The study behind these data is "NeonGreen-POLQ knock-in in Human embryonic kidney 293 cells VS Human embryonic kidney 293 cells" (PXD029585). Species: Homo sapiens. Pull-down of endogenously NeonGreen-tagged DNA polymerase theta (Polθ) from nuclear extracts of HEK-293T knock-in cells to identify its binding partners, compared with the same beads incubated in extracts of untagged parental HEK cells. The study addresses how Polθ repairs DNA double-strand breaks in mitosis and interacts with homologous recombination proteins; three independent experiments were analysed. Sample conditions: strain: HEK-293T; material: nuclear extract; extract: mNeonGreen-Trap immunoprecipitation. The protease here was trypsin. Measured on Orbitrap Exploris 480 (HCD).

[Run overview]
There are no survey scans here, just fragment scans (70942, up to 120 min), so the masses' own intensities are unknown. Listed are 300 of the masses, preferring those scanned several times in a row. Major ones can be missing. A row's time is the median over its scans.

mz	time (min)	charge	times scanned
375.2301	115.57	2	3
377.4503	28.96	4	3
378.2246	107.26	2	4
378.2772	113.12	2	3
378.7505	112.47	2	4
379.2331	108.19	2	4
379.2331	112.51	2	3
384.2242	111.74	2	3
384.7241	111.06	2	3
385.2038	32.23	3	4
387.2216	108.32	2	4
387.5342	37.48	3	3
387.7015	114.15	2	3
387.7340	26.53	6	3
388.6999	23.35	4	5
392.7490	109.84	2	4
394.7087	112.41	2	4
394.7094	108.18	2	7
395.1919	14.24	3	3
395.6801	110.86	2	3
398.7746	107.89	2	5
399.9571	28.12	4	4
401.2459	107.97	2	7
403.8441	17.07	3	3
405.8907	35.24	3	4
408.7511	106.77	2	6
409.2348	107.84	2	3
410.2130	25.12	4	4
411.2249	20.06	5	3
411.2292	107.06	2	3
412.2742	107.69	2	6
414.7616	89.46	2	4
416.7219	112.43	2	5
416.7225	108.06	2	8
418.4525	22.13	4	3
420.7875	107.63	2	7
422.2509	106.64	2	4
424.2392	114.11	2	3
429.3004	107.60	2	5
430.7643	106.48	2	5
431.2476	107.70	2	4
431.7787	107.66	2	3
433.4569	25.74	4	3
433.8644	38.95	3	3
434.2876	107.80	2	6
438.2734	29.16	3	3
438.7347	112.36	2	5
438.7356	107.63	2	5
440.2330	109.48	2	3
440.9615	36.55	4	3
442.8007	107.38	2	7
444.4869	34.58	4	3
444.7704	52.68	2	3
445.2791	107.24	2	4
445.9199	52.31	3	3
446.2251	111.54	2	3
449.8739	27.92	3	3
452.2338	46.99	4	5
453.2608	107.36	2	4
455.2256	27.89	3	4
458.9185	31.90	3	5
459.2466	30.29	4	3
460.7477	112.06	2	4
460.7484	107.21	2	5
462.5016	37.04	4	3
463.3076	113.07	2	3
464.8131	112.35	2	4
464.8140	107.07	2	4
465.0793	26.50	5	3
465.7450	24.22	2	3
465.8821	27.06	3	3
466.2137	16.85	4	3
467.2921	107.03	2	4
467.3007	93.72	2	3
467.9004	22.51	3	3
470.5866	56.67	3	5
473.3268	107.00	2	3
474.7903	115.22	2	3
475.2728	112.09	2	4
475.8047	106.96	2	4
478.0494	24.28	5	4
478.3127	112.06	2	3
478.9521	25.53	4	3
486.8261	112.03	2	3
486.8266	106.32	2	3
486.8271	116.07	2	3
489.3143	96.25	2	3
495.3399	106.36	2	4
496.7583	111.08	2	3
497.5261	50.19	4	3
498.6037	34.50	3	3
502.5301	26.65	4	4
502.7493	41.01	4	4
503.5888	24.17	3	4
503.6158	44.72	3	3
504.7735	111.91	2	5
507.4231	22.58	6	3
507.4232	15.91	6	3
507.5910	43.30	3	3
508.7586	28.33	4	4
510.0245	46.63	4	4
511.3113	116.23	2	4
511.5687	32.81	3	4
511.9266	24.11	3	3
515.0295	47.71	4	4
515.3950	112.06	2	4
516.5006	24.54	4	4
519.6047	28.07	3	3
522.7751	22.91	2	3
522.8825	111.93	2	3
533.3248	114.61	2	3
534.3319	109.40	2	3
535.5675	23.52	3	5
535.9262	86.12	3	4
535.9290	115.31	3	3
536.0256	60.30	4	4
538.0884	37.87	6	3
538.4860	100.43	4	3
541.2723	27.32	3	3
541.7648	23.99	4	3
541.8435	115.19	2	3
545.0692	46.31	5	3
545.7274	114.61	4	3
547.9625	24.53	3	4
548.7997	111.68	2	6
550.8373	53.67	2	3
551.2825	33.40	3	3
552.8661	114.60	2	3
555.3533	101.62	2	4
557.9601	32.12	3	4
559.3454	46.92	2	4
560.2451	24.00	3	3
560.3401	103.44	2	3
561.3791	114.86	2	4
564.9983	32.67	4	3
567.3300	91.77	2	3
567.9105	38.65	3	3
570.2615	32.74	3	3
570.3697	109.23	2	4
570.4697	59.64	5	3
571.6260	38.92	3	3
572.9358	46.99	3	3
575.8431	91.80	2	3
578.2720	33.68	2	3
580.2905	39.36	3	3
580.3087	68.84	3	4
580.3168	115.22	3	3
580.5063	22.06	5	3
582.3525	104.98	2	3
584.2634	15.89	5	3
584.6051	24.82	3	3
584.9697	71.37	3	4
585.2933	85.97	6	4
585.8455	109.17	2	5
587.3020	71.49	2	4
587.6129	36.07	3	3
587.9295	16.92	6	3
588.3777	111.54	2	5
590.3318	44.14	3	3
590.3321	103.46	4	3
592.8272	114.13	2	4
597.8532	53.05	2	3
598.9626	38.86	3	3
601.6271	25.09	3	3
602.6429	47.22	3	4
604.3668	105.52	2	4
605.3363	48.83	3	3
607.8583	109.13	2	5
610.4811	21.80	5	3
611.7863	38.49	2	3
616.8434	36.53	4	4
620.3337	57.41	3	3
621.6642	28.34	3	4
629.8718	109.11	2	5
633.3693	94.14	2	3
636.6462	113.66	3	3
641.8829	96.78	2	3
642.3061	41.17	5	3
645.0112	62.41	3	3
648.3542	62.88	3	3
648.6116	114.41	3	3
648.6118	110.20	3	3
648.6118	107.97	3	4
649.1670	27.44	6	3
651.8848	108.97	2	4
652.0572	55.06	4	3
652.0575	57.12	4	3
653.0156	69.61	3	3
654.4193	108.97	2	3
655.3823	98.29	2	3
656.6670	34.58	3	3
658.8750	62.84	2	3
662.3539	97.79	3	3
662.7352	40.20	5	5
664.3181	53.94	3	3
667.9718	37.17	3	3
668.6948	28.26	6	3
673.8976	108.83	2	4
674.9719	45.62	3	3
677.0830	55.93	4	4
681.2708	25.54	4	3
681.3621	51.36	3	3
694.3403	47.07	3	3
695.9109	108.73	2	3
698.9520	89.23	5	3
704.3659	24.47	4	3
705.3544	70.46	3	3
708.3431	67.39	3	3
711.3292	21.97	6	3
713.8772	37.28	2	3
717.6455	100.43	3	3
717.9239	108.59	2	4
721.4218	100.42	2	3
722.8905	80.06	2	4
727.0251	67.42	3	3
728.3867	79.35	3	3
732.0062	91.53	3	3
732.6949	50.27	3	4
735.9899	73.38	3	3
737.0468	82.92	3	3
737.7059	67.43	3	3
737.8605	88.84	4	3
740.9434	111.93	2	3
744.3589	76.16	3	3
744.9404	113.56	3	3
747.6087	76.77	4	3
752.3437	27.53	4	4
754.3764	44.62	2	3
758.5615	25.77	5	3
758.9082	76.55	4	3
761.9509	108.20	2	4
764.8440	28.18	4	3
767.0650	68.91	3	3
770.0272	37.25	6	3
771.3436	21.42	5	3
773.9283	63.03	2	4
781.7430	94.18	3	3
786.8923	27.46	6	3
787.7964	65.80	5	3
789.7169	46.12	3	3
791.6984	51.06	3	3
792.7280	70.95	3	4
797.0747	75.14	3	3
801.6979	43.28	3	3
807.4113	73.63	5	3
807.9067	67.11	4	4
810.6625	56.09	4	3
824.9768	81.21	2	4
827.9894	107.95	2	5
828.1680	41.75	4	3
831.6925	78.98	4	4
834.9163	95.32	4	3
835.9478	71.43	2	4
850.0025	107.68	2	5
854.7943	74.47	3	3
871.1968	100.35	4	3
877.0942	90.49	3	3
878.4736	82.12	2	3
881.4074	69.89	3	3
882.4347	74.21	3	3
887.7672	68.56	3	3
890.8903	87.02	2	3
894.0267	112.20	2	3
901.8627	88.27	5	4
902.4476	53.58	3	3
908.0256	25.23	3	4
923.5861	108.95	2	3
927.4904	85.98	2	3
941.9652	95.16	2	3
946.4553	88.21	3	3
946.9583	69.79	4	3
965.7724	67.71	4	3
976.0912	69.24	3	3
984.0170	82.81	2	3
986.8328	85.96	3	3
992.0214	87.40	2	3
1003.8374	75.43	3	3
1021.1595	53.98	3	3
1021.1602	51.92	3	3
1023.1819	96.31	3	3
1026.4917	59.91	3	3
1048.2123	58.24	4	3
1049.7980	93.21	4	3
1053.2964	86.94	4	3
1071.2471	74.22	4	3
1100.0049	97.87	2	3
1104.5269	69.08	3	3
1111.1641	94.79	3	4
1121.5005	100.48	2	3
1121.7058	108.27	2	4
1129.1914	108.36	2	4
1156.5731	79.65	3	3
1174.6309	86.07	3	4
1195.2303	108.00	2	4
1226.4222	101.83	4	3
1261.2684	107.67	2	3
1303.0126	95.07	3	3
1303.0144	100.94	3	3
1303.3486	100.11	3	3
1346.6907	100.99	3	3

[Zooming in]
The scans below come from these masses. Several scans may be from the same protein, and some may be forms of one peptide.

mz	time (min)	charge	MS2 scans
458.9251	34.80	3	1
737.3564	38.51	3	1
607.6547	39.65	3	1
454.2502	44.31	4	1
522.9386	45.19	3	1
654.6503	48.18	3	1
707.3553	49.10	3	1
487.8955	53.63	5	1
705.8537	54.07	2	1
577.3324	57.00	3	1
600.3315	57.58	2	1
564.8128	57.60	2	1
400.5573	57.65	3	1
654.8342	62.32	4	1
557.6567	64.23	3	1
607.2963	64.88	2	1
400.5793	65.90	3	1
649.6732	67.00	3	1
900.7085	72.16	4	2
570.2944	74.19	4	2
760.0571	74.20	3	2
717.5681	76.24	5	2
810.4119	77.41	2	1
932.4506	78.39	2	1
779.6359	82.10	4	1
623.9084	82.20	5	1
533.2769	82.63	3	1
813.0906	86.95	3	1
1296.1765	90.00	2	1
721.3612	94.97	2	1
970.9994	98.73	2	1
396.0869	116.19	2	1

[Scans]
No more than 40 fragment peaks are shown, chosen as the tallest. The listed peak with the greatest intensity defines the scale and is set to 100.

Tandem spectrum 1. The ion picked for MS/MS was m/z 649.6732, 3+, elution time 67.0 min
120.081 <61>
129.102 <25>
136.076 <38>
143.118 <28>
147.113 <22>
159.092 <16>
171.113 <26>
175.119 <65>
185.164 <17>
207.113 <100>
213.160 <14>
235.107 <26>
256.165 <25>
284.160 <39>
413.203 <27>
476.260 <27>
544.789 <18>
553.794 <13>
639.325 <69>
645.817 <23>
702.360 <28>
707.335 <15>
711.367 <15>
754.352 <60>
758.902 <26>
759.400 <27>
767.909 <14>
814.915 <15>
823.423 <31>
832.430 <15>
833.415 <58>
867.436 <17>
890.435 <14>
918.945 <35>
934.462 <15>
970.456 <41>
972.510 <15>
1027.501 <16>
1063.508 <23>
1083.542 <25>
Peak assignments:
136.076 immonium Y
175.119 y1
256.165 a3
284.160 b3
413.203 b4
544.789 y9-H2O^2
553.794 y9^2
645.817 y11-H2O^2
702.360 y12-H2O^2
711.367 y12^2
758.902 y13-H2O^2
759.400 y13-NH3^2
767.909 y13^2
823.423 b8-H2O
832.430 y14^2
Likeliest peptide: [+42.0106]-AGLELLSDQGYRVDGRR
Match confidence: fairly confident, 90%
Probably co-isolated: LGNPTRSEDLLDYGPFR (3+), giving b2 171.113, y4 476.260, y5 639.325, y6 754.352, y7 867.436, b9 970.456, b10 1083.542

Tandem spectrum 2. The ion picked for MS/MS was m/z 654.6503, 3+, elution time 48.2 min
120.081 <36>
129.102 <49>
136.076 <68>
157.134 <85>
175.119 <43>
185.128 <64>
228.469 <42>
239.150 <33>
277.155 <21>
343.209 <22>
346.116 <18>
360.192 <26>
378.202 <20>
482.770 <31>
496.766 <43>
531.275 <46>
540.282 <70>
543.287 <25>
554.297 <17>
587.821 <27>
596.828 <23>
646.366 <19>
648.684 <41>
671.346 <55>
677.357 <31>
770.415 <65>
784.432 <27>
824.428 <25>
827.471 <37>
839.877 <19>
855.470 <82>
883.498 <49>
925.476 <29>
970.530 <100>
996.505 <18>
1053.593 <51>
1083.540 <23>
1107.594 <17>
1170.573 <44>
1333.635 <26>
Peak assignments:
120.081 immonium F
129.102 y1-H2O
136.076 immonium Y
157.134 a2
185.128 b2
346.116 internal NCQ
677.357 y6
824.428 y7
839.877 y15^2
925.476 y8
996.505 y9
1083.540 y10
1170.573 y11
1333.635 y12
Likeliest peptide: ALVNCQYSSATFSTGERK
Match confidence: confident, 99%
Probably co-isolated: DRLALSQAHSLVQAEAPR (3+), giving y1 175.119, y3 343.209, y5 543.287, y6 671.346, y7 770.415, b7 784.432, b8 855.470, y8 883.498, y9 970.530, y10 1107.594

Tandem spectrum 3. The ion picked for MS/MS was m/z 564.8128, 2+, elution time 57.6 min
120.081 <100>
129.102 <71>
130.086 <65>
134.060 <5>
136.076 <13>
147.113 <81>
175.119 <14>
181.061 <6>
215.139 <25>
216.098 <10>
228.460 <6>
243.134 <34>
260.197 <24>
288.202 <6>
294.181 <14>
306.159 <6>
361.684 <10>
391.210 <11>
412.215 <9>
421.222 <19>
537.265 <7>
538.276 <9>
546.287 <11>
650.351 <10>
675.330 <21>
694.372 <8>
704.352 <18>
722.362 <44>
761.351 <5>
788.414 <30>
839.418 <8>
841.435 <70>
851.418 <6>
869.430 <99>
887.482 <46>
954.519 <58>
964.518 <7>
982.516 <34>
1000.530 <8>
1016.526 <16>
Peak assignments:
120.081 immonium F
129.102 y1-H2O
130.086 y1-NH3
147.113 y1
260.197 y2
361.684 b6^2
391.210 b3
538.276 b4
704.352 b6-H2O
722.362 b6
841.435 a7
851.418 b7-H2O
869.430 b7
954.519 a8
982.516 b8
Likeliest peptide: FSRFPSFLK
Match confidence: confident, 99%

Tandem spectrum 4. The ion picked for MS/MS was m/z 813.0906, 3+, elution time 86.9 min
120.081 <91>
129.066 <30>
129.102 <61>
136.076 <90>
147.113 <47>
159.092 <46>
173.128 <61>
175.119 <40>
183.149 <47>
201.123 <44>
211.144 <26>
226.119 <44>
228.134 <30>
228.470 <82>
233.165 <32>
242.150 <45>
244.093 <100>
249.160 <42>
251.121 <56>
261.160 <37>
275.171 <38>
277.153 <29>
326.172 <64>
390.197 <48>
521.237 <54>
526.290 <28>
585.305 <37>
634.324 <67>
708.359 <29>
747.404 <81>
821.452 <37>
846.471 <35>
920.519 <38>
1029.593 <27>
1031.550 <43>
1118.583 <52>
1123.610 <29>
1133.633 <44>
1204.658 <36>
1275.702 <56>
Peak assignments:
129.102 y1-H2O
136.076 immonium Y
147.113 y1
249.160 a2
275.171 y2
277.153 b2
326.172 internal PID
390.197 y3
521.237 y4
634.324 y5
747.404 y6
846.471 y7
1031.550 y9
1118.583 y10
Likeliest peptide: LYTSEISSPIDISGQVILMDQK
Match confidence: fairly confident, 90%

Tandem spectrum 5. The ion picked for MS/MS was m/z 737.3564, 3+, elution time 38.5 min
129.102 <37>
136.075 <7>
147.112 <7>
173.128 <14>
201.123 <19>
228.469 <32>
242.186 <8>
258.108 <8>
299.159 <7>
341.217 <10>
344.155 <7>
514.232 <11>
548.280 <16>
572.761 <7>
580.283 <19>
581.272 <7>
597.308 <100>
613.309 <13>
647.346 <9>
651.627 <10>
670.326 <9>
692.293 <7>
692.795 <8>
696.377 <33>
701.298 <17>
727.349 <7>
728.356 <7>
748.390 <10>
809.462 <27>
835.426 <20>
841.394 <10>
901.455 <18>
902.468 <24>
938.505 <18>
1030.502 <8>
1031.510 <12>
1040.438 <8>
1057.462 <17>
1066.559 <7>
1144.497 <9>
Peak assignments:
258.108 internal QE
299.159 y6^2
344.155 y4
514.232 b4
572.761 b12^2
580.283 y6-NH3
597.308 y6
613.309 b5
670.326 b6
692.293 b14-H2O^2
692.795 b14-NH3^2
696.377 y7
701.298 b14^2
727.349 b7
809.462 y8
841.394 b9
938.505 y9
1030.502 b21-H2O^2
1040.438 b11-NH3
1057.462 b11
1066.559 y10
1144.497 b12
Likeliest peptide: QRNDVGGGGSESQELVPRPGGN
Match confidence: confident, 99%

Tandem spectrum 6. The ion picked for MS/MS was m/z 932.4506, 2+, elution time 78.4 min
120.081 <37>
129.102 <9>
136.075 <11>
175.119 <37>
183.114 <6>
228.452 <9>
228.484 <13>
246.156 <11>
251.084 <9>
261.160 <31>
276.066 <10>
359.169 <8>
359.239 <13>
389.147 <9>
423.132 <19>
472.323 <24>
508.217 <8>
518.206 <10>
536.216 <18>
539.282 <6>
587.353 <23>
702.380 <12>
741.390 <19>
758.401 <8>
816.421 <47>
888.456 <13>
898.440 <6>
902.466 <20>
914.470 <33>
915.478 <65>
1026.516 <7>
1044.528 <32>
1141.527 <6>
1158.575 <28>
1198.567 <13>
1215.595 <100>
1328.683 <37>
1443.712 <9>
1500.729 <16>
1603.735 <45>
Peak assignments:
120.081 immonium F
175.119 y1
246.156 y2
251.084 internal FC
261.160 b2
276.066 internal CGD
359.239 y3
389.147 internal CGDL
423.132 internal FCGD
472.323 y4
518.206 b5-H2O
536.216 b5
587.353 y5
702.380 y6
816.421 y7
915.478 y8
1026.516 y9-H2O
1044.528 y9
1158.575 y10
1198.567 y11-NH3
1215.595 y11
1328.683 y12
1443.712 y13
1500.729 y14
1603.735 y15
Likeliest peptide: IFCGDLGNEVNDDILAR
Match confidence: confident, 99%

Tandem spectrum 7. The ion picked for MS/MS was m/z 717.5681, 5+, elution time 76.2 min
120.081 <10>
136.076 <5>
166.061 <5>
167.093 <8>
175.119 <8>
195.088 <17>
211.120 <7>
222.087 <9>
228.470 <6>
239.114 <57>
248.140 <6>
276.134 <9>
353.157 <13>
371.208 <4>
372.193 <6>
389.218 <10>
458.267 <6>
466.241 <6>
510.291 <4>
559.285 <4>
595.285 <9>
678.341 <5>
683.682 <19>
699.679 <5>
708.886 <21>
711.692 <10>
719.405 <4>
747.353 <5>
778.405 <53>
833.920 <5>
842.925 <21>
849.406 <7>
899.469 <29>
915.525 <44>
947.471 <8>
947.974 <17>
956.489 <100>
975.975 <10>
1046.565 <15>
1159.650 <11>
Peak assignments:
120.081 immonium F
175.119 y1
559.285 y5
747.353 y14^2
849.406 y16^2
947.471 y18^2
947.974 y18^2 iso1
975.975 y19^2
Likeliest peptide: AAAAATVVPPMVGGPPFVGPVGFGPGDRSHLDSPEAR
Match confidence: tentative, 60%
Probably co-isolated: QFIMPVVSAISSR (2+), giving b2 276.134, b3 389.218, y7 719.405, y9 915.525, y10 1046.565, y11 1159.650

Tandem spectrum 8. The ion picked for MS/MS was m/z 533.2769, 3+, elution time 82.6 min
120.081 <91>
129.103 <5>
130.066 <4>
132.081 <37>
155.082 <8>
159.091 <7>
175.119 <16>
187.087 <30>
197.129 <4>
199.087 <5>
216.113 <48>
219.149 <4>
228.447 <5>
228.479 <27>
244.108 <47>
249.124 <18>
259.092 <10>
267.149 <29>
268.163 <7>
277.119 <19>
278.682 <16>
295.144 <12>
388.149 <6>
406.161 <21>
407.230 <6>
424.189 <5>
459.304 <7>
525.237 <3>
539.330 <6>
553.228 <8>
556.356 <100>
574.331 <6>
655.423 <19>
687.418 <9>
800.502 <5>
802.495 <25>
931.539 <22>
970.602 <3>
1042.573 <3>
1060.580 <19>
Peak assignments:
120.081 immonium F
155.082 internal PG
159.091 immonium W
175.119 y1
197.129 internal VP
216.113 a2
244.108 b2
249.124 internal FE-CO
259.092 internal EE
267.149 internal FF-CO
277.119 internal FE
278.682 y5^2
295.144 internal FF
388.149 internal FEE-H2O
406.161 internal FEE
424.189 internal FFE
459.304 y4
539.330 y5-NH3
553.228 internal FFEE
556.356 y5
655.423 y6
802.495 y7
931.539 y8
1042.573 y9-H2O
1060.580 y9
Likeliest peptide: GWFFEEFVPGVKR
Match confidence: confident, 99%

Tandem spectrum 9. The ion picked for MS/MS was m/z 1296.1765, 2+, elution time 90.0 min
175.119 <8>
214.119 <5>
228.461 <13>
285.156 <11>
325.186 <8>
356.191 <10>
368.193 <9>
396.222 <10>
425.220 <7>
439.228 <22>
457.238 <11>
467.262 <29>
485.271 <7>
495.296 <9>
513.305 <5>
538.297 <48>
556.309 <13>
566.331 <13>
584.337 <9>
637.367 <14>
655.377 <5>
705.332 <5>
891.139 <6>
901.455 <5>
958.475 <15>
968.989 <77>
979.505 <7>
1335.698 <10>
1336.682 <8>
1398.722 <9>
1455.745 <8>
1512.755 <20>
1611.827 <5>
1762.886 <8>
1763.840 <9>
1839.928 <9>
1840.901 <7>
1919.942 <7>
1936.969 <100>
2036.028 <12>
Peak assignments:
175.119 y1
214.119 b3
285.156 b4
356.191 b5
425.220 internal VPPM
439.228 b6-H2O
457.238 b6
538.297 b7-H2O
556.309 b7
637.367 b8-H2O
655.377 b8
705.332 y7
901.455 y9
958.475 y10
968.989 y20^2
1398.722 y14
1455.745 y15
1512.755 y16
1611.827 y17
1839.928 y19
1919.942 y20-NH3
1936.969 y20
2036.028 y21
Likeliest peptide: AAAAATVVPPMVGGPPFVGPVGFGPGDR
Match confidence: confident, 99%

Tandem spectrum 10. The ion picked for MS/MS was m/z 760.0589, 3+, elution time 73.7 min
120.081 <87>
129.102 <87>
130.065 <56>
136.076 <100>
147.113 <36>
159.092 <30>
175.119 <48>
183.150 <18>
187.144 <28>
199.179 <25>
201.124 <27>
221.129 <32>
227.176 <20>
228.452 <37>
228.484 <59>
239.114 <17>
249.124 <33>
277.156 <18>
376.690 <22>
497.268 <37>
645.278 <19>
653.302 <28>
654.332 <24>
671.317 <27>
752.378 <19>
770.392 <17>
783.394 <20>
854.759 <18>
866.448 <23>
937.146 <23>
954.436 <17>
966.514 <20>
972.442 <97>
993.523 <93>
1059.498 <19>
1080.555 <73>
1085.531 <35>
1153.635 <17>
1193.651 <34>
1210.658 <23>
Peak assignments:
120.081 immonium F
129.102 y1-H2O
136.076 immonium Y
147.113 y1
199.179 internal IL-CO
201.124 internal LS
227.176 internal IL
239.114 b2
376.690 b7-H2O^2
497.268 y8^2
653.302 b6-H2O
671.317 b6
752.378 b7-H2O
770.392 b7
783.394 y6
954.436 b9-H2O
972.442 b9
993.523 y8
1080.555 y9
1085.531 b10
1193.651 y10
Likeliest peptide: HTTPFSVSDILSPLEESYKK
Match confidence: fairly confident, 90%

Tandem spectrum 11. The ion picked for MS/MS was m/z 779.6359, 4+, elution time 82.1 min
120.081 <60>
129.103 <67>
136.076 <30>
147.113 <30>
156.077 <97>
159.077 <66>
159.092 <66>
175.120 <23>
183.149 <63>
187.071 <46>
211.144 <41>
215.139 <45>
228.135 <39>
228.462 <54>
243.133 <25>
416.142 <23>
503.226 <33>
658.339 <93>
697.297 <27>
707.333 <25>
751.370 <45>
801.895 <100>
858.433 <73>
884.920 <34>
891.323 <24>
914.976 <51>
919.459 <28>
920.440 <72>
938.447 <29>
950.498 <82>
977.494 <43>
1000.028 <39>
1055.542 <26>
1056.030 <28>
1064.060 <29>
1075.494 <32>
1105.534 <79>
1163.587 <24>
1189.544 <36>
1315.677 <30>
Peak assignments:
120.081 immonium F
129.103 y1-H2O
147.113 y1
159.092 immonium W
751.370 y25^4
884.920 b15^2
920.440 b16^2
977.494 y8
1163.587 y9
Likeliest peptide: IQEPNRENSFHSSIEAIWEECKEIVK
Match confidence: tentative, 60%

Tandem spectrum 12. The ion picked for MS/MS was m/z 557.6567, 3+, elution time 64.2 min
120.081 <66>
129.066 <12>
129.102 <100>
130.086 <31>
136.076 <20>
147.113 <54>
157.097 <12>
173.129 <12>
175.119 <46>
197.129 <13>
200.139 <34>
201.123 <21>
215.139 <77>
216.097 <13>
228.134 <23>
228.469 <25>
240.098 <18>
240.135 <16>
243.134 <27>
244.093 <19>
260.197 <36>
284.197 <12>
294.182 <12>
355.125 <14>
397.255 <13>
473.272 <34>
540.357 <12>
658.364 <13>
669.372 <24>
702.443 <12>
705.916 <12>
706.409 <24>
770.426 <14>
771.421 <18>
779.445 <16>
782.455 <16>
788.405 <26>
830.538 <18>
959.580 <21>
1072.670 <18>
Peak assignments:
129.102 y1-H2O
130.086 y1-NH3
147.113 y1
215.139 a2
243.134 b2
260.197 y2
702.443 y6
705.916 y12-H2O^2
706.409 y12-NH3^2
770.426 y13-H2O^2
779.445 y13^2
830.538 y7
959.580 y8
1072.670 y9
Likeliest peptide: LEQDILEKESIILK
Match confidence: confident, 99%

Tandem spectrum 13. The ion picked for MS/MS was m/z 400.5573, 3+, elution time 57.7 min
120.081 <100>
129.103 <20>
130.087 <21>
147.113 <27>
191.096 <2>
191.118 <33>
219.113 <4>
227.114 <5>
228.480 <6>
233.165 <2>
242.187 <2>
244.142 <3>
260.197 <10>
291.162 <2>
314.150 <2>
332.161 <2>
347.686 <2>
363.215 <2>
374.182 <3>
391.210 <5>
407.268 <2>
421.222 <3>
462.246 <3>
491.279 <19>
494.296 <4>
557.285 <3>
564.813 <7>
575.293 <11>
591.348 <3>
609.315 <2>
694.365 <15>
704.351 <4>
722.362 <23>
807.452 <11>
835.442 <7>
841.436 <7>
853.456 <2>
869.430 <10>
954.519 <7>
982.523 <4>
Relative to scan 3, this peptide measures about 71.04 Da heavier. Recurring here: scan 3's y1 and y2. Shifted by that mass: that scan's b3 to 462.246 (b4 here), b4 to 609.315 (b5 here).
Peak assignments:
120.081 immonium F
129.103 y1-H2O
130.087 y1-NH3
147.113 y1
191.118 a2
219.113 b2
242.187 y2-H2O
244.142 internal SR
260.197 y2
314.150 internal FPS-H2O
332.161 internal FPS
391.210 internal FSR
407.268 y3
462.246 b4
491.279 y8^2
494.296 y4
564.813 y9^2
591.348 y5
609.315 b5
Likeliest peptide: AFSRFPSFLK
Match confidence: confident, 99%

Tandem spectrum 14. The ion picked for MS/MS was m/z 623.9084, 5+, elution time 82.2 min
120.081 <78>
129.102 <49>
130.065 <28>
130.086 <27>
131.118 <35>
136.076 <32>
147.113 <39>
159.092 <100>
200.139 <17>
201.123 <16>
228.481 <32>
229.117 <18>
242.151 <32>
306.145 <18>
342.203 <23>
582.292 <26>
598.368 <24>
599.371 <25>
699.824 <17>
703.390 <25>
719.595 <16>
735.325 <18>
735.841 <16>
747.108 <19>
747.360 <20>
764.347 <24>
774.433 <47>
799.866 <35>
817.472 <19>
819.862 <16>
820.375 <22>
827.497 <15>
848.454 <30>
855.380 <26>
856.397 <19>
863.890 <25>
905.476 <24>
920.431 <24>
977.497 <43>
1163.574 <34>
Peak assignments:
120.081 immonium F
129.102 y1-H2O
130.086 y1-NH3
147.113 y1
159.092 immonium W
242.151 b2
342.203 internal EIV
582.292 b5
599.371 y5-NH3
848.454 y7
920.431 b16^2
977.497 y8
1163.574 y9
Likeliest peptide: IQEPNRENSFHSSIEAIWEECKEIVK
Match confidence: fairly confident, 90%

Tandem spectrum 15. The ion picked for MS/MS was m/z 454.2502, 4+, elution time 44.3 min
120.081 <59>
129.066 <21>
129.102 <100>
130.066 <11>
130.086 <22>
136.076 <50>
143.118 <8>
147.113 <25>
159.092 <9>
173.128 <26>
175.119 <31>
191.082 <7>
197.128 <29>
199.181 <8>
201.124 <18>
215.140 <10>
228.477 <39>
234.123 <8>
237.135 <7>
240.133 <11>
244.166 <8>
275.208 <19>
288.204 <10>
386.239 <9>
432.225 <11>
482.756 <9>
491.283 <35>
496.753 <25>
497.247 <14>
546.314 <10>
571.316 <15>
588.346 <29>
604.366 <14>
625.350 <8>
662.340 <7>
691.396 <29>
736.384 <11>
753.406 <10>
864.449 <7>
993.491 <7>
Peak assignments:
120.081 immonium F
129.102 y1-H2O
130.086 y1-NH3
147.113 y1
275.208 y2
386.239 y3-H2O
432.225 b7-H2O^2
491.283 y4
496.753 b8-H2O^2
497.247 b8-NH3^2
604.366 y5
625.350 b5
691.396 y6
736.384 b6-NH3
753.406 b6
993.491 b8-NH3
Likeliest peptide: QIVHFQQELSLSEKK
Match confidence: confident, 99%

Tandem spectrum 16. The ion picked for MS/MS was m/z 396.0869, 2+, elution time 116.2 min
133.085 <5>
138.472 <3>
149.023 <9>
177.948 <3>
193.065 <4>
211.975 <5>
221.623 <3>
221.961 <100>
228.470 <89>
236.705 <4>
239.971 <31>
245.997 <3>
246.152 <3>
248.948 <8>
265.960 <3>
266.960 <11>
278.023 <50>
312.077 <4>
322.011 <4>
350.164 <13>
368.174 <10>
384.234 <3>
Peak assignments: none made
Likeliest peptide: no peptide assigned

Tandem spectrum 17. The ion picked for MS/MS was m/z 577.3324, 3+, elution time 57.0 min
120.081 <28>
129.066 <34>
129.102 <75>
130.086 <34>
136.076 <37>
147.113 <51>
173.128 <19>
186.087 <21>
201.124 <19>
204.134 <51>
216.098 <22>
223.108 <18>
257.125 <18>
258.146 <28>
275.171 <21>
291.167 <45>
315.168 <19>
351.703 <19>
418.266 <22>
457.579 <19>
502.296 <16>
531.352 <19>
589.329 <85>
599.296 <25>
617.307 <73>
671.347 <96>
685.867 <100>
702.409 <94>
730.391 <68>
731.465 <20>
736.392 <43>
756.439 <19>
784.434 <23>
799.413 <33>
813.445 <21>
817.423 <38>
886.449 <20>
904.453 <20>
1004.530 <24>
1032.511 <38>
Peak assignments:
129.102 y1-H2O
130.086 y1-NH3
147.113 y1
201.124 y4-NH3^2
204.134 y2
418.266 y4
531.352 y5
671.347 b6
731.465 y7
756.439 a7
784.434 b7
Likeliest peptide: LRETGNINTSLLTLGK
Match confidence: fairly confident, 90%

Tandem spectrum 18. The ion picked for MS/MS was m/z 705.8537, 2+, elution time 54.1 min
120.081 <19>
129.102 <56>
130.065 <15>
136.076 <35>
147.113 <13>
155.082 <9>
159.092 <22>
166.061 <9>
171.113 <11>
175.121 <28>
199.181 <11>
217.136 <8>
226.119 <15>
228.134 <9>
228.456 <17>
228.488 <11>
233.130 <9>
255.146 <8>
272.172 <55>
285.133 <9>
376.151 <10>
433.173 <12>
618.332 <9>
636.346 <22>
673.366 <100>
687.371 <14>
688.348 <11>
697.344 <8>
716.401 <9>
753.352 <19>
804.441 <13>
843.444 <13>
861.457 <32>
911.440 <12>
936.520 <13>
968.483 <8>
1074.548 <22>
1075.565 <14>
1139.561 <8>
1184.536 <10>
Peak assignments:
136.076 immonium Y
171.113 b2
226.119 internal PAG
228.134 b3
376.151 internal PYD
433.173 internal GPYD
618.332 b7-H2O
636.346 b7
697.344 precursor-NH3^2
804.441 b9
843.444 b10-H2O
861.457 b10
Likeliest peptide: LGGIGHTPAGPYDGV
Match confidence: fairly confident, 90%

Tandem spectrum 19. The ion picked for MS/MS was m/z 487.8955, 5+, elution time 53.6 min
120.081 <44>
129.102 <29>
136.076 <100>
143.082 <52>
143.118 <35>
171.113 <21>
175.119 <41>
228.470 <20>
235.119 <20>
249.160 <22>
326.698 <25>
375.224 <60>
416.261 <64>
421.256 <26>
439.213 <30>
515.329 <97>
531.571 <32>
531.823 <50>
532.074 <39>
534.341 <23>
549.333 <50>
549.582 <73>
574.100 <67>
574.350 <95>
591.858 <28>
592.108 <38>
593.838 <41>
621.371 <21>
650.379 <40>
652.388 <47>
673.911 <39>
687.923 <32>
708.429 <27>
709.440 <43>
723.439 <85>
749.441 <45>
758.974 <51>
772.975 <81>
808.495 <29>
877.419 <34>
Peak assignments:
120.081 immonium F
143.082 b2
175.119 y1
326.698 y5^2
375.224 y6^2
416.261 y3
515.329 y4
652.388 y5
708.429 y18^3
749.441 y6
Likeliest peptide: AAVAPQRAPILR[+28.0313]PAFVPHVLQR
Match confidence: doubtful, 15%
Could also be: AAVAPQR[+28.0313]APILRPAFVPHVLQR (doubtful, 15%)

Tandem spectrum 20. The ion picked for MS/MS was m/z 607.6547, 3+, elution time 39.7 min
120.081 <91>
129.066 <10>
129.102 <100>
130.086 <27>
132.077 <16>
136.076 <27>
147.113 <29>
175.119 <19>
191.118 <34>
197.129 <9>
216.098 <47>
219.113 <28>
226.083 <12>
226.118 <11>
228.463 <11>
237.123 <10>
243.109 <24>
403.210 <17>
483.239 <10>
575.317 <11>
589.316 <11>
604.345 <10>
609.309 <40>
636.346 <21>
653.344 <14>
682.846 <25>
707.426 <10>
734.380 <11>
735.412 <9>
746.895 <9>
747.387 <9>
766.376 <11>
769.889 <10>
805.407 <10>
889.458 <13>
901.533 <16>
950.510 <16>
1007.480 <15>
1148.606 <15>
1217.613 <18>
Peak assignments:
120.081 immonium F
129.102 y1-H2O
130.086 y1-NH3
147.113 y1
216.098 b2
403.210 y7^2
604.345 b5
609.309 y11^2
682.846 y12^2
746.895 y13^2
805.407 y7
1007.480 y9
1217.613 y11
Likeliest peptide: TNLKFPISDDRNSSVK
Match confidence: fairly confident, 90%

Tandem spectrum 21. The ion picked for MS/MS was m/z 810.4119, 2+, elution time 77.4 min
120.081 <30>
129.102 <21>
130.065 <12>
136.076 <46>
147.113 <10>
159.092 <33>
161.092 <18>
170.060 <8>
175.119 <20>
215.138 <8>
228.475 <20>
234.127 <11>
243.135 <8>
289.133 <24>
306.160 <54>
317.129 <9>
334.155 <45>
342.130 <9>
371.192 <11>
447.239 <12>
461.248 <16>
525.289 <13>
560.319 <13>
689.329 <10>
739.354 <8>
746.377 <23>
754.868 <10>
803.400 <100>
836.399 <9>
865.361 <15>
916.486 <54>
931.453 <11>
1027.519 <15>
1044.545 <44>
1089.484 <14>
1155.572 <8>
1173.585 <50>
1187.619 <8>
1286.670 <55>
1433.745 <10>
Peak assignments:
120.081 immonium F
159.092 immonium W
175.119 y1
215.138 internal LE-CO
243.135 internal LE
306.160 a2
334.155 b2
371.192 internal LEQ
447.239 b3
461.248 y4
560.319 y5
746.377 y7
803.400 y8
916.486 y9
1027.519 y10-NH3
1044.545 y10
1155.572 y11-H2O
1173.585 y11
1286.670 y12
1433.745 y13
Likeliest peptide: WFLEQLGGEVGTQR
Match confidence: confident, 99%

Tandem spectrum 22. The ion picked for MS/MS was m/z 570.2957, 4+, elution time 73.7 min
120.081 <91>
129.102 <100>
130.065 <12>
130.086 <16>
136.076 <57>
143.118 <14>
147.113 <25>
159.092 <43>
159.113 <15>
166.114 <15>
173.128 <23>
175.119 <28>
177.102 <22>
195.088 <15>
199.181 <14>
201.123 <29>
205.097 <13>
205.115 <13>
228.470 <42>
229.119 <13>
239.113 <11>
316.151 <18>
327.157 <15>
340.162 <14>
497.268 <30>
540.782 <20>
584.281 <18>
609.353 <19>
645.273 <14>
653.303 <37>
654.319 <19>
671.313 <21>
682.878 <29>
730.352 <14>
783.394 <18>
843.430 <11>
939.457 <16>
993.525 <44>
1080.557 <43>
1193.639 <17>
Same neutral mass as scan 10, in a different charge state and at about the same time. The peaks in common include that scan's b2, b6, y1, y6, y8, y8^2, y9 and y10.
Peak assignments:
120.081 immonium F
129.102 y1-H2O
130.086 y1-NH3
136.076 immonium Y
147.113 y1
173.128 internal LS-CO
201.123 internal LS
229.119 internal DI
239.113 b2
316.151 internal SDI
327.157 b6-H2O^2
340.162 b3
497.268 y8^2
540.782 y9^2
584.281 b5
653.303 b6-H2O
671.313 b6
783.394 y6
993.525 y8
1080.557 y9
1193.639 y10
Likeliest peptide: HTTPFSVSDILSPLEESYKK
Match confidence: fairly confident, 90%

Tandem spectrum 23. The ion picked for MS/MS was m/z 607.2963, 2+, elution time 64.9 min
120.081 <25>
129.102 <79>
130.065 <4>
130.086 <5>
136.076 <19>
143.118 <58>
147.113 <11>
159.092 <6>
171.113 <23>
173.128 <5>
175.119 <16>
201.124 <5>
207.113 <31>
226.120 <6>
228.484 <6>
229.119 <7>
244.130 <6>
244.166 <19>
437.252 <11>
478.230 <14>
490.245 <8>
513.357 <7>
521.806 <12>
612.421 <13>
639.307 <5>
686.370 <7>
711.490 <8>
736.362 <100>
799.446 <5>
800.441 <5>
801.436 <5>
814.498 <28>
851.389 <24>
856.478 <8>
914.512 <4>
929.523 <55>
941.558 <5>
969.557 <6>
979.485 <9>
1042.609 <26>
Peak assignments:
120.081 immonium F
136.076 immonium Y
175.119 y1
207.113 a2
437.252 y3
478.230 b4
490.245 y8^2
639.307 y5
736.362 y6
851.389 y7
979.485 y8
Likeliest peptide: SFKDPSDYVR
Match confidence: confident, 99%

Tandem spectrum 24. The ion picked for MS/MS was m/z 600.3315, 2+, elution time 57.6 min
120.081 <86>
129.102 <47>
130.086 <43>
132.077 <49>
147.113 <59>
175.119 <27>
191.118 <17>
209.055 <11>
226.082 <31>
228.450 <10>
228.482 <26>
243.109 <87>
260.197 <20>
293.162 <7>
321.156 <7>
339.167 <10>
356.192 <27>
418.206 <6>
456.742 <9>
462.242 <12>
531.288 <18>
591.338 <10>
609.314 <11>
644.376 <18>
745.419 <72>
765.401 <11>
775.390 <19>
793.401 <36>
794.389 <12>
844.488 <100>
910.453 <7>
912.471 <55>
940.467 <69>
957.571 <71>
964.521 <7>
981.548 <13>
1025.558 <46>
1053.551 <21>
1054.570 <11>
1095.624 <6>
Same neutral mass as scan 13, at another charge and at about the same time. The peaks in common include that scan's b4, b5, y1 and y2.
Peak assignments:
120.081 immonium F
129.102 y1-H2O
130.086 y1-NH3
147.113 y1
191.118 a2
260.197 y2
462.242 b4
609.314 b5
765.401 a7
775.390 b7-H2O
793.401 b7
912.471 a8
940.467 b8
964.521 y8-NH3
981.548 y8
1025.558 a9
1053.551 b9
Likeliest peptide: AFSRFPSFLK
Match confidence: confident, 99%

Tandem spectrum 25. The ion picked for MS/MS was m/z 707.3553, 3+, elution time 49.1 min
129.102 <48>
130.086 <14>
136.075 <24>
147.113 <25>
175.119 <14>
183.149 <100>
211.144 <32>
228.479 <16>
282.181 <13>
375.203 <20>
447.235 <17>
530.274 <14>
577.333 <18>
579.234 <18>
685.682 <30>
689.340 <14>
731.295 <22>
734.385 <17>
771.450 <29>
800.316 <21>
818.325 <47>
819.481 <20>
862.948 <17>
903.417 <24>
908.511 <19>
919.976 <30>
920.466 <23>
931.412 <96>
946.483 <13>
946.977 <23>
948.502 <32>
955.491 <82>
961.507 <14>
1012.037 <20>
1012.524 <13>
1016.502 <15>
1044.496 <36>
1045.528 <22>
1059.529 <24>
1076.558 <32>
Peak assignments:
129.102 y1-H2O
130.086 y1-NH3
147.113 y1
530.274 y9-NH3^2
577.333 y5
689.340 y6-NH3
731.295 b6
800.316 b7-H2O
818.325 b7
903.417 a8
931.412 b8
948.502 y8
1016.502 a9
1044.496 b9
1059.529 y9-NH3
1076.558 y9
Likeliest peptide: RENESDSLIQELETSNKK
Match confidence: fairly confident, 90%

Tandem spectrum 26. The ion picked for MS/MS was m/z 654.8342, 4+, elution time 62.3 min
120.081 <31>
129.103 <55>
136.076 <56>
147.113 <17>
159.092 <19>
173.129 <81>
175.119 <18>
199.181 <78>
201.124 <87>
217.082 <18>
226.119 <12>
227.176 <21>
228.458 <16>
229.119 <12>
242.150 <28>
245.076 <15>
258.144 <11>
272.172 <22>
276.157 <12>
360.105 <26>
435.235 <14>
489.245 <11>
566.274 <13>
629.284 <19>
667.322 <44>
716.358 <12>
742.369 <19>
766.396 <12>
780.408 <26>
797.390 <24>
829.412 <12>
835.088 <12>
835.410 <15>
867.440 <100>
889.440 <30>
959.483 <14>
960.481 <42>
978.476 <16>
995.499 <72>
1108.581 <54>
Peak assignments:
120.081 immonium F
129.103 y1-H2O
147.113 y1
199.181 a2
227.176 b2
258.144 y2-H2O
276.157 y2
360.105 internal DED
629.284 y5
742.369 y6
797.390 y20^3
829.412 y14-NH3^2
835.088 y21^3
889.440 y7
959.483 y16^2
960.481 y8
Likeliest peptide: LLDEDLDKTLEENKAFISHEEK
Match confidence: fairly confident, 90%
Probably co-isolated: TVIQSLTMYPR (2+), giving y1 175.119, b2 201.124, y2 272.172, y3 435.235, y4 566.274, y5 667.322, y6 780.408, y7 867.440, y8 995.499, y9 1108.581

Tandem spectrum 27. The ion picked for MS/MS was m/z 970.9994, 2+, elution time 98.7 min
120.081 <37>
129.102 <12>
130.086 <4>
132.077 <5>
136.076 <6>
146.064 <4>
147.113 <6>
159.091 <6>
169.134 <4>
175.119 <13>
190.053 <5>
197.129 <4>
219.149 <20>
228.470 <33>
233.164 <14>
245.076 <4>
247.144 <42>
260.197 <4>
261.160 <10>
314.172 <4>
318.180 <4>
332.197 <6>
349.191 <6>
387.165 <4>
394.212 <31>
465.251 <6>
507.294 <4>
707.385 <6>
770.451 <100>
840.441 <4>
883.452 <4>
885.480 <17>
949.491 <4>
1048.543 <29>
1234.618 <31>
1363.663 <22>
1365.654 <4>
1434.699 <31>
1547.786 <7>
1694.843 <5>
Peak assignments:
120.081 immonium F
136.076 immonium Y
159.091 immonium W
175.119 y1
219.149 a2
233.164 internal FI-CO
247.144 b2
261.160 internal FI
314.172 internal IAE
332.197 internal FIA
387.165 internal AEW
394.212 b3
507.294 b4
770.451 y7
885.480 y8
1048.543 y9
1234.618 y10
1363.663 y11
1434.699 y12
1547.786 y13
1694.843 y14
Likeliest peptide: FVFIAEWYDPNASLLR
Match confidence: confident, 99%

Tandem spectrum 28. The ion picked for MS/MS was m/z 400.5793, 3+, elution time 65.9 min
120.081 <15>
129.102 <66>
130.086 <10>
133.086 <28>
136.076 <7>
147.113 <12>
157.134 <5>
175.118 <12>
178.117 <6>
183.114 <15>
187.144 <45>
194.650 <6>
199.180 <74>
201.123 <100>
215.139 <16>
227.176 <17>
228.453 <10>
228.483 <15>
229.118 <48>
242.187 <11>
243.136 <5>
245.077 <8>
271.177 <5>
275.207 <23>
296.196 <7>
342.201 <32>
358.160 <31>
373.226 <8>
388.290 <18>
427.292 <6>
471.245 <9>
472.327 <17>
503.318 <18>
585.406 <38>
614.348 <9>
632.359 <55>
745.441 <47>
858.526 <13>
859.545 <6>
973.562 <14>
Peak assignments:
129.102 y1-H2O
130.086 y1-NH3
147.113 y1
194.650 y3^2
199.180 a2
201.123 internal LD-CO
215.139 internal IE-CO
227.176 b2
229.118 internal LD
242.187 internal LK
243.136 internal IE
245.077 internal ED
275.207 y2
342.201 b3
358.160 internal IED
373.226 y6^2
388.290 y3
471.245 internal DLIE
503.318 y4
614.348 y5-H2O
632.359 y5
745.441 y6
858.526 y7
973.562 y8
Likeliest peptide: LLDLIEDLKK
Match confidence: confident, 99%

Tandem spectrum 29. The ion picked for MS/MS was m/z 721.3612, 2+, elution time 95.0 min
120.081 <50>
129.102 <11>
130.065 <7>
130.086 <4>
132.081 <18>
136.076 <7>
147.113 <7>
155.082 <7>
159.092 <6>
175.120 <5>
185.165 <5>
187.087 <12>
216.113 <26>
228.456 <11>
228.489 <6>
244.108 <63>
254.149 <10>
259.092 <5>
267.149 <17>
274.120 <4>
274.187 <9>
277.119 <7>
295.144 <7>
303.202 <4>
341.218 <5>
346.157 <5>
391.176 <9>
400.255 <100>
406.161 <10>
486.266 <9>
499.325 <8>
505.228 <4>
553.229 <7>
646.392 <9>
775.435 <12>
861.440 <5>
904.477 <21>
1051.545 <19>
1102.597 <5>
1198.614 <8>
Relative to scan 8, this peptide measures about 156.10 Da lighter. The peaks in common include scan 8's b2. Shifted by that mass: that scan's y4 to 303.202 (y3 here), y5 to 400.255 (y4 here), y6 to 499.325 (y5 here), y7 to 646.392 (y6 here), y8 to 775.435 (y7 here).
Peak assignments:
120.081 immonium F
129.102 y1-H2O
130.086 y1-NH3
147.113 y1
155.082 internal PG
159.092 immonium W
216.113 a2
244.108 b2
254.149 internal VPG
259.092 internal EE
267.149 internal FF-CO
277.119 internal FE
295.144 internal FF
303.202 y3
391.176 b3
400.255 y4
406.161 internal FEE
499.325 y5
505.228 internal EEFV
553.229 internal FFEE
646.392 y6
775.435 y7
904.477 y8
1051.545 y9
1198.614 y10
Likeliest peptide: GWFFEEFVPGVK
Match confidence: confident, 99%

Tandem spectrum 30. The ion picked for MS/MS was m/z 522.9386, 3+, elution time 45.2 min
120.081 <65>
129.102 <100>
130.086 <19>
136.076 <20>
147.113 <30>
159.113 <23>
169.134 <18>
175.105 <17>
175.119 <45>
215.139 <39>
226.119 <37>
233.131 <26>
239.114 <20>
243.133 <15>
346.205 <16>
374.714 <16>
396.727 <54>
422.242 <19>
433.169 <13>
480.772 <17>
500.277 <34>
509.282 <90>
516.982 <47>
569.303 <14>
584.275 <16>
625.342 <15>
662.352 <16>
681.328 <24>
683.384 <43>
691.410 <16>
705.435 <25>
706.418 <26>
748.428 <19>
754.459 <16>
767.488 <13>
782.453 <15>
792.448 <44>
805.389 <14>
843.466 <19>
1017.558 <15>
Peak assignments:
136.076 immonium Y
175.105 y2
226.119 internal PAG
346.205 b7^2
396.727 b8^2
433.169 internal GPYD
480.772 b10^2
500.277 b11-H2O^2
509.282 b11^2
792.448 b8
1017.558 b11
Likeliest peptide: RLGGIGHTPAGPYDGV
Match confidence: fairly confident, 90%

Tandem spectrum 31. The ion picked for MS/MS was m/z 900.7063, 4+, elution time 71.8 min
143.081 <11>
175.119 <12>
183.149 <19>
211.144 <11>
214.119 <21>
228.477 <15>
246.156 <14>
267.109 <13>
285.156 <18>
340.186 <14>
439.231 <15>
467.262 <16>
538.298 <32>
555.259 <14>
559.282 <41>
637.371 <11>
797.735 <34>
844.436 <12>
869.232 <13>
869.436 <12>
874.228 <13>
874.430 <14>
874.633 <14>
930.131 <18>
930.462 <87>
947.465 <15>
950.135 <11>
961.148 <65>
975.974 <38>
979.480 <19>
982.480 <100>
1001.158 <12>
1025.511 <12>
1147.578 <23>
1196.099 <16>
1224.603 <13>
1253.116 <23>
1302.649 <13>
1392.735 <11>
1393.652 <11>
Compared with scan 9, this peptide measures about 1008.46 Da heavier. Shared peaks include scan 9's b3, b4 and y1.
Peak assignments:
143.081 b2
175.119 y1
214.119 b3
246.156 y2
285.156 b4
439.231 b6-H2O
538.298 b7-H2O
555.259 internal PPM[+15.9949]VGG
559.282 y5
637.371 b8-H2O
797.735 y23^3
947.465 y18^2
950.135 y28^3
975.974 y19^2
982.480 y29^3
1025.511 y20^2
1147.578 y22^2
1196.099 y23^2
1224.603 y24^2
1253.116 y25^2
1302.649 y26^2
Likeliest peptide: AAAAATVVPPM[+15.9949]VGGPPFVGPVGFGPGDRSHLDSPEAR
Match confidence: fairly confident, 90%

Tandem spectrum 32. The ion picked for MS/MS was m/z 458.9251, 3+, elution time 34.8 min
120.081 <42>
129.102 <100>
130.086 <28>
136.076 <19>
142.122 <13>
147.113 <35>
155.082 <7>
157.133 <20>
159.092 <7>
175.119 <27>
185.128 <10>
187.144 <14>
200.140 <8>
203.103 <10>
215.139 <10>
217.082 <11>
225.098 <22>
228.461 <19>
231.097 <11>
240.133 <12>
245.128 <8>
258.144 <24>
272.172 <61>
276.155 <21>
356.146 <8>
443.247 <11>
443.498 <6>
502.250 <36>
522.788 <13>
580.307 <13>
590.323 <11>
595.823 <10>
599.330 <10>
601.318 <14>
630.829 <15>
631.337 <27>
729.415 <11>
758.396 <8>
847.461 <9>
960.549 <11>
Peak assignments:
129.102 y1-H2O
130.086 y1-NH3
147.113 y1
157.133 a2
159.092 immonium W
185.128 b2
258.144 y2-H2O
276.155 y2
590.323 y4
595.823 y9^2
631.337 y10^2
847.461 y6
960.549 y7
Likeliest peptide: LATELEKWKEK
Match confidence: confident, 99%

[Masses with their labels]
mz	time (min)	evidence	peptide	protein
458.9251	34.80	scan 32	LATELEKWKEK	KIF20B
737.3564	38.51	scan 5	QRNDVGGGGSESQELVPRPGGN	SNIP1
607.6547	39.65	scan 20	TNLKFPISDDRNSSVK	KIF20B
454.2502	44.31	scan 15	QIVHFQQELSLSEKK	KIF20B
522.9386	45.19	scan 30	RLGGIGHTPAGPYDGV	TIGD5
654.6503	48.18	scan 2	ALVNCQYSSATFSTGERK	EXOSC4
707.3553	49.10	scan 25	RENESDSLIQELETSNKK	KIF20B
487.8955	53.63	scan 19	AAVAPQRAPILR[+28.0313]PAFVPHVLQR (only a guess)	RBM42, if the peptide is right
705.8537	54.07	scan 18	LGGIGHTPAGPYDGV	TIGD5
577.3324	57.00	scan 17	LRETGNINTSLLTLGK	KIF20B
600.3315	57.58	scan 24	AFSRFPSFLK	RBM42
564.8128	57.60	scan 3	FSRFPSFLK	RBM42
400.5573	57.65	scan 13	AFSRFPSFLK	RBM42
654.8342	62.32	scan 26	LLDEDLDKTLEENKAFISHEEK	KIF20B
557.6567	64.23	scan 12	LEQDILEKESIILK	KIF20B
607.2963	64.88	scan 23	SFKDPSDYVR	RBM42
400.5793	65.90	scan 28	LLDLIEDLKK	KIF20B
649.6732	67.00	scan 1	[+42.0106]-AGLELLSDQGYRVDGRR	EXOSC4
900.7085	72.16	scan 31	AAAAATVVPPM[+15.9949]VGGPPFVGPVGFGPGDRSHLDSPEAR	RBM42
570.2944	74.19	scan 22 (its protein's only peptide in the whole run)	HTTPFSVSDILSPLEESYKK	NKX2-1 (rests on one peptide)
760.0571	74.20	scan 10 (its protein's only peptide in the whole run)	HTTPFSVSDILSPLEESYKK	NKX2-1 (rests on one peptide)
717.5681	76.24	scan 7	AAAAATVVPPMVGGPPFVGPVGFGPGDRSHLDSPEAR (uncertain)	RBM42, if the peptide is right
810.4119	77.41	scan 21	WFLEQLGGEVGTQR	TIGD5
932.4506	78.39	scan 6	IFCGDLGNEVNDDILAR	RBM42
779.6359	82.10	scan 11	IQEPNRENSFHSSIEAIWEECKEIVK (uncertain)	KIF20B, if the peptide is right
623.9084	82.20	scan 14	IQEPNRENSFHSSIEAIWEECKEIVK	KIF20B
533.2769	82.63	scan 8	GWFFEEFVPGVKR	TIGD5
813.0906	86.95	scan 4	LYTSEISSPIDISGQVILMDQK	KIF20B
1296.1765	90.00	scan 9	AAAAATVVPPMVGGPPFVGPVGFGPGDR	RBM42
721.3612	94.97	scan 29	GWFFEEFVPGVK	TIGD5
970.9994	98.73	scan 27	FVFIAEWYDPNASLLR	NME7
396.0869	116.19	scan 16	no label	-

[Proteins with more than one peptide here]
- Scans 1 and 2: 2 peptides of Exosome complex component RRP41 (EXOSC4, Q9NPD3). These scans cover residues 2-18 and 70-87 of its 245 residues.
- Scans 3, 6, 9, 13, 23, 24 and 31: 6 peptides of RNA-binding protein 42 (RBM42, Q9BTD8). These scans cover residues 103-139, 383-409 and 428-437 of its 480 residues. Scans 7 and 19 may belong here too.
- Scans 4, 12, 14, 15, 17, 20, 25, 26, 28 and 32: 10 peptides of Kinesin-like protein KIF20B (KIF20B, Q96Q89). These scans cover residues 397-412, 552-573, 576-585, 741-758, 911-925, 1044-1069, 1183-1196, 1405-1415, 1678-1693 and 1780-1801 of its 1820 residues. Scan 11 may belong here too.
- Scans 8, 18, 21, 29 and 30: 5 peptides of Tigger transposable element-derived protein 5 (TIGD5, Q53EQ6). These scans cover residues 100-113, 330-342 and 627-642 of its 642 residues.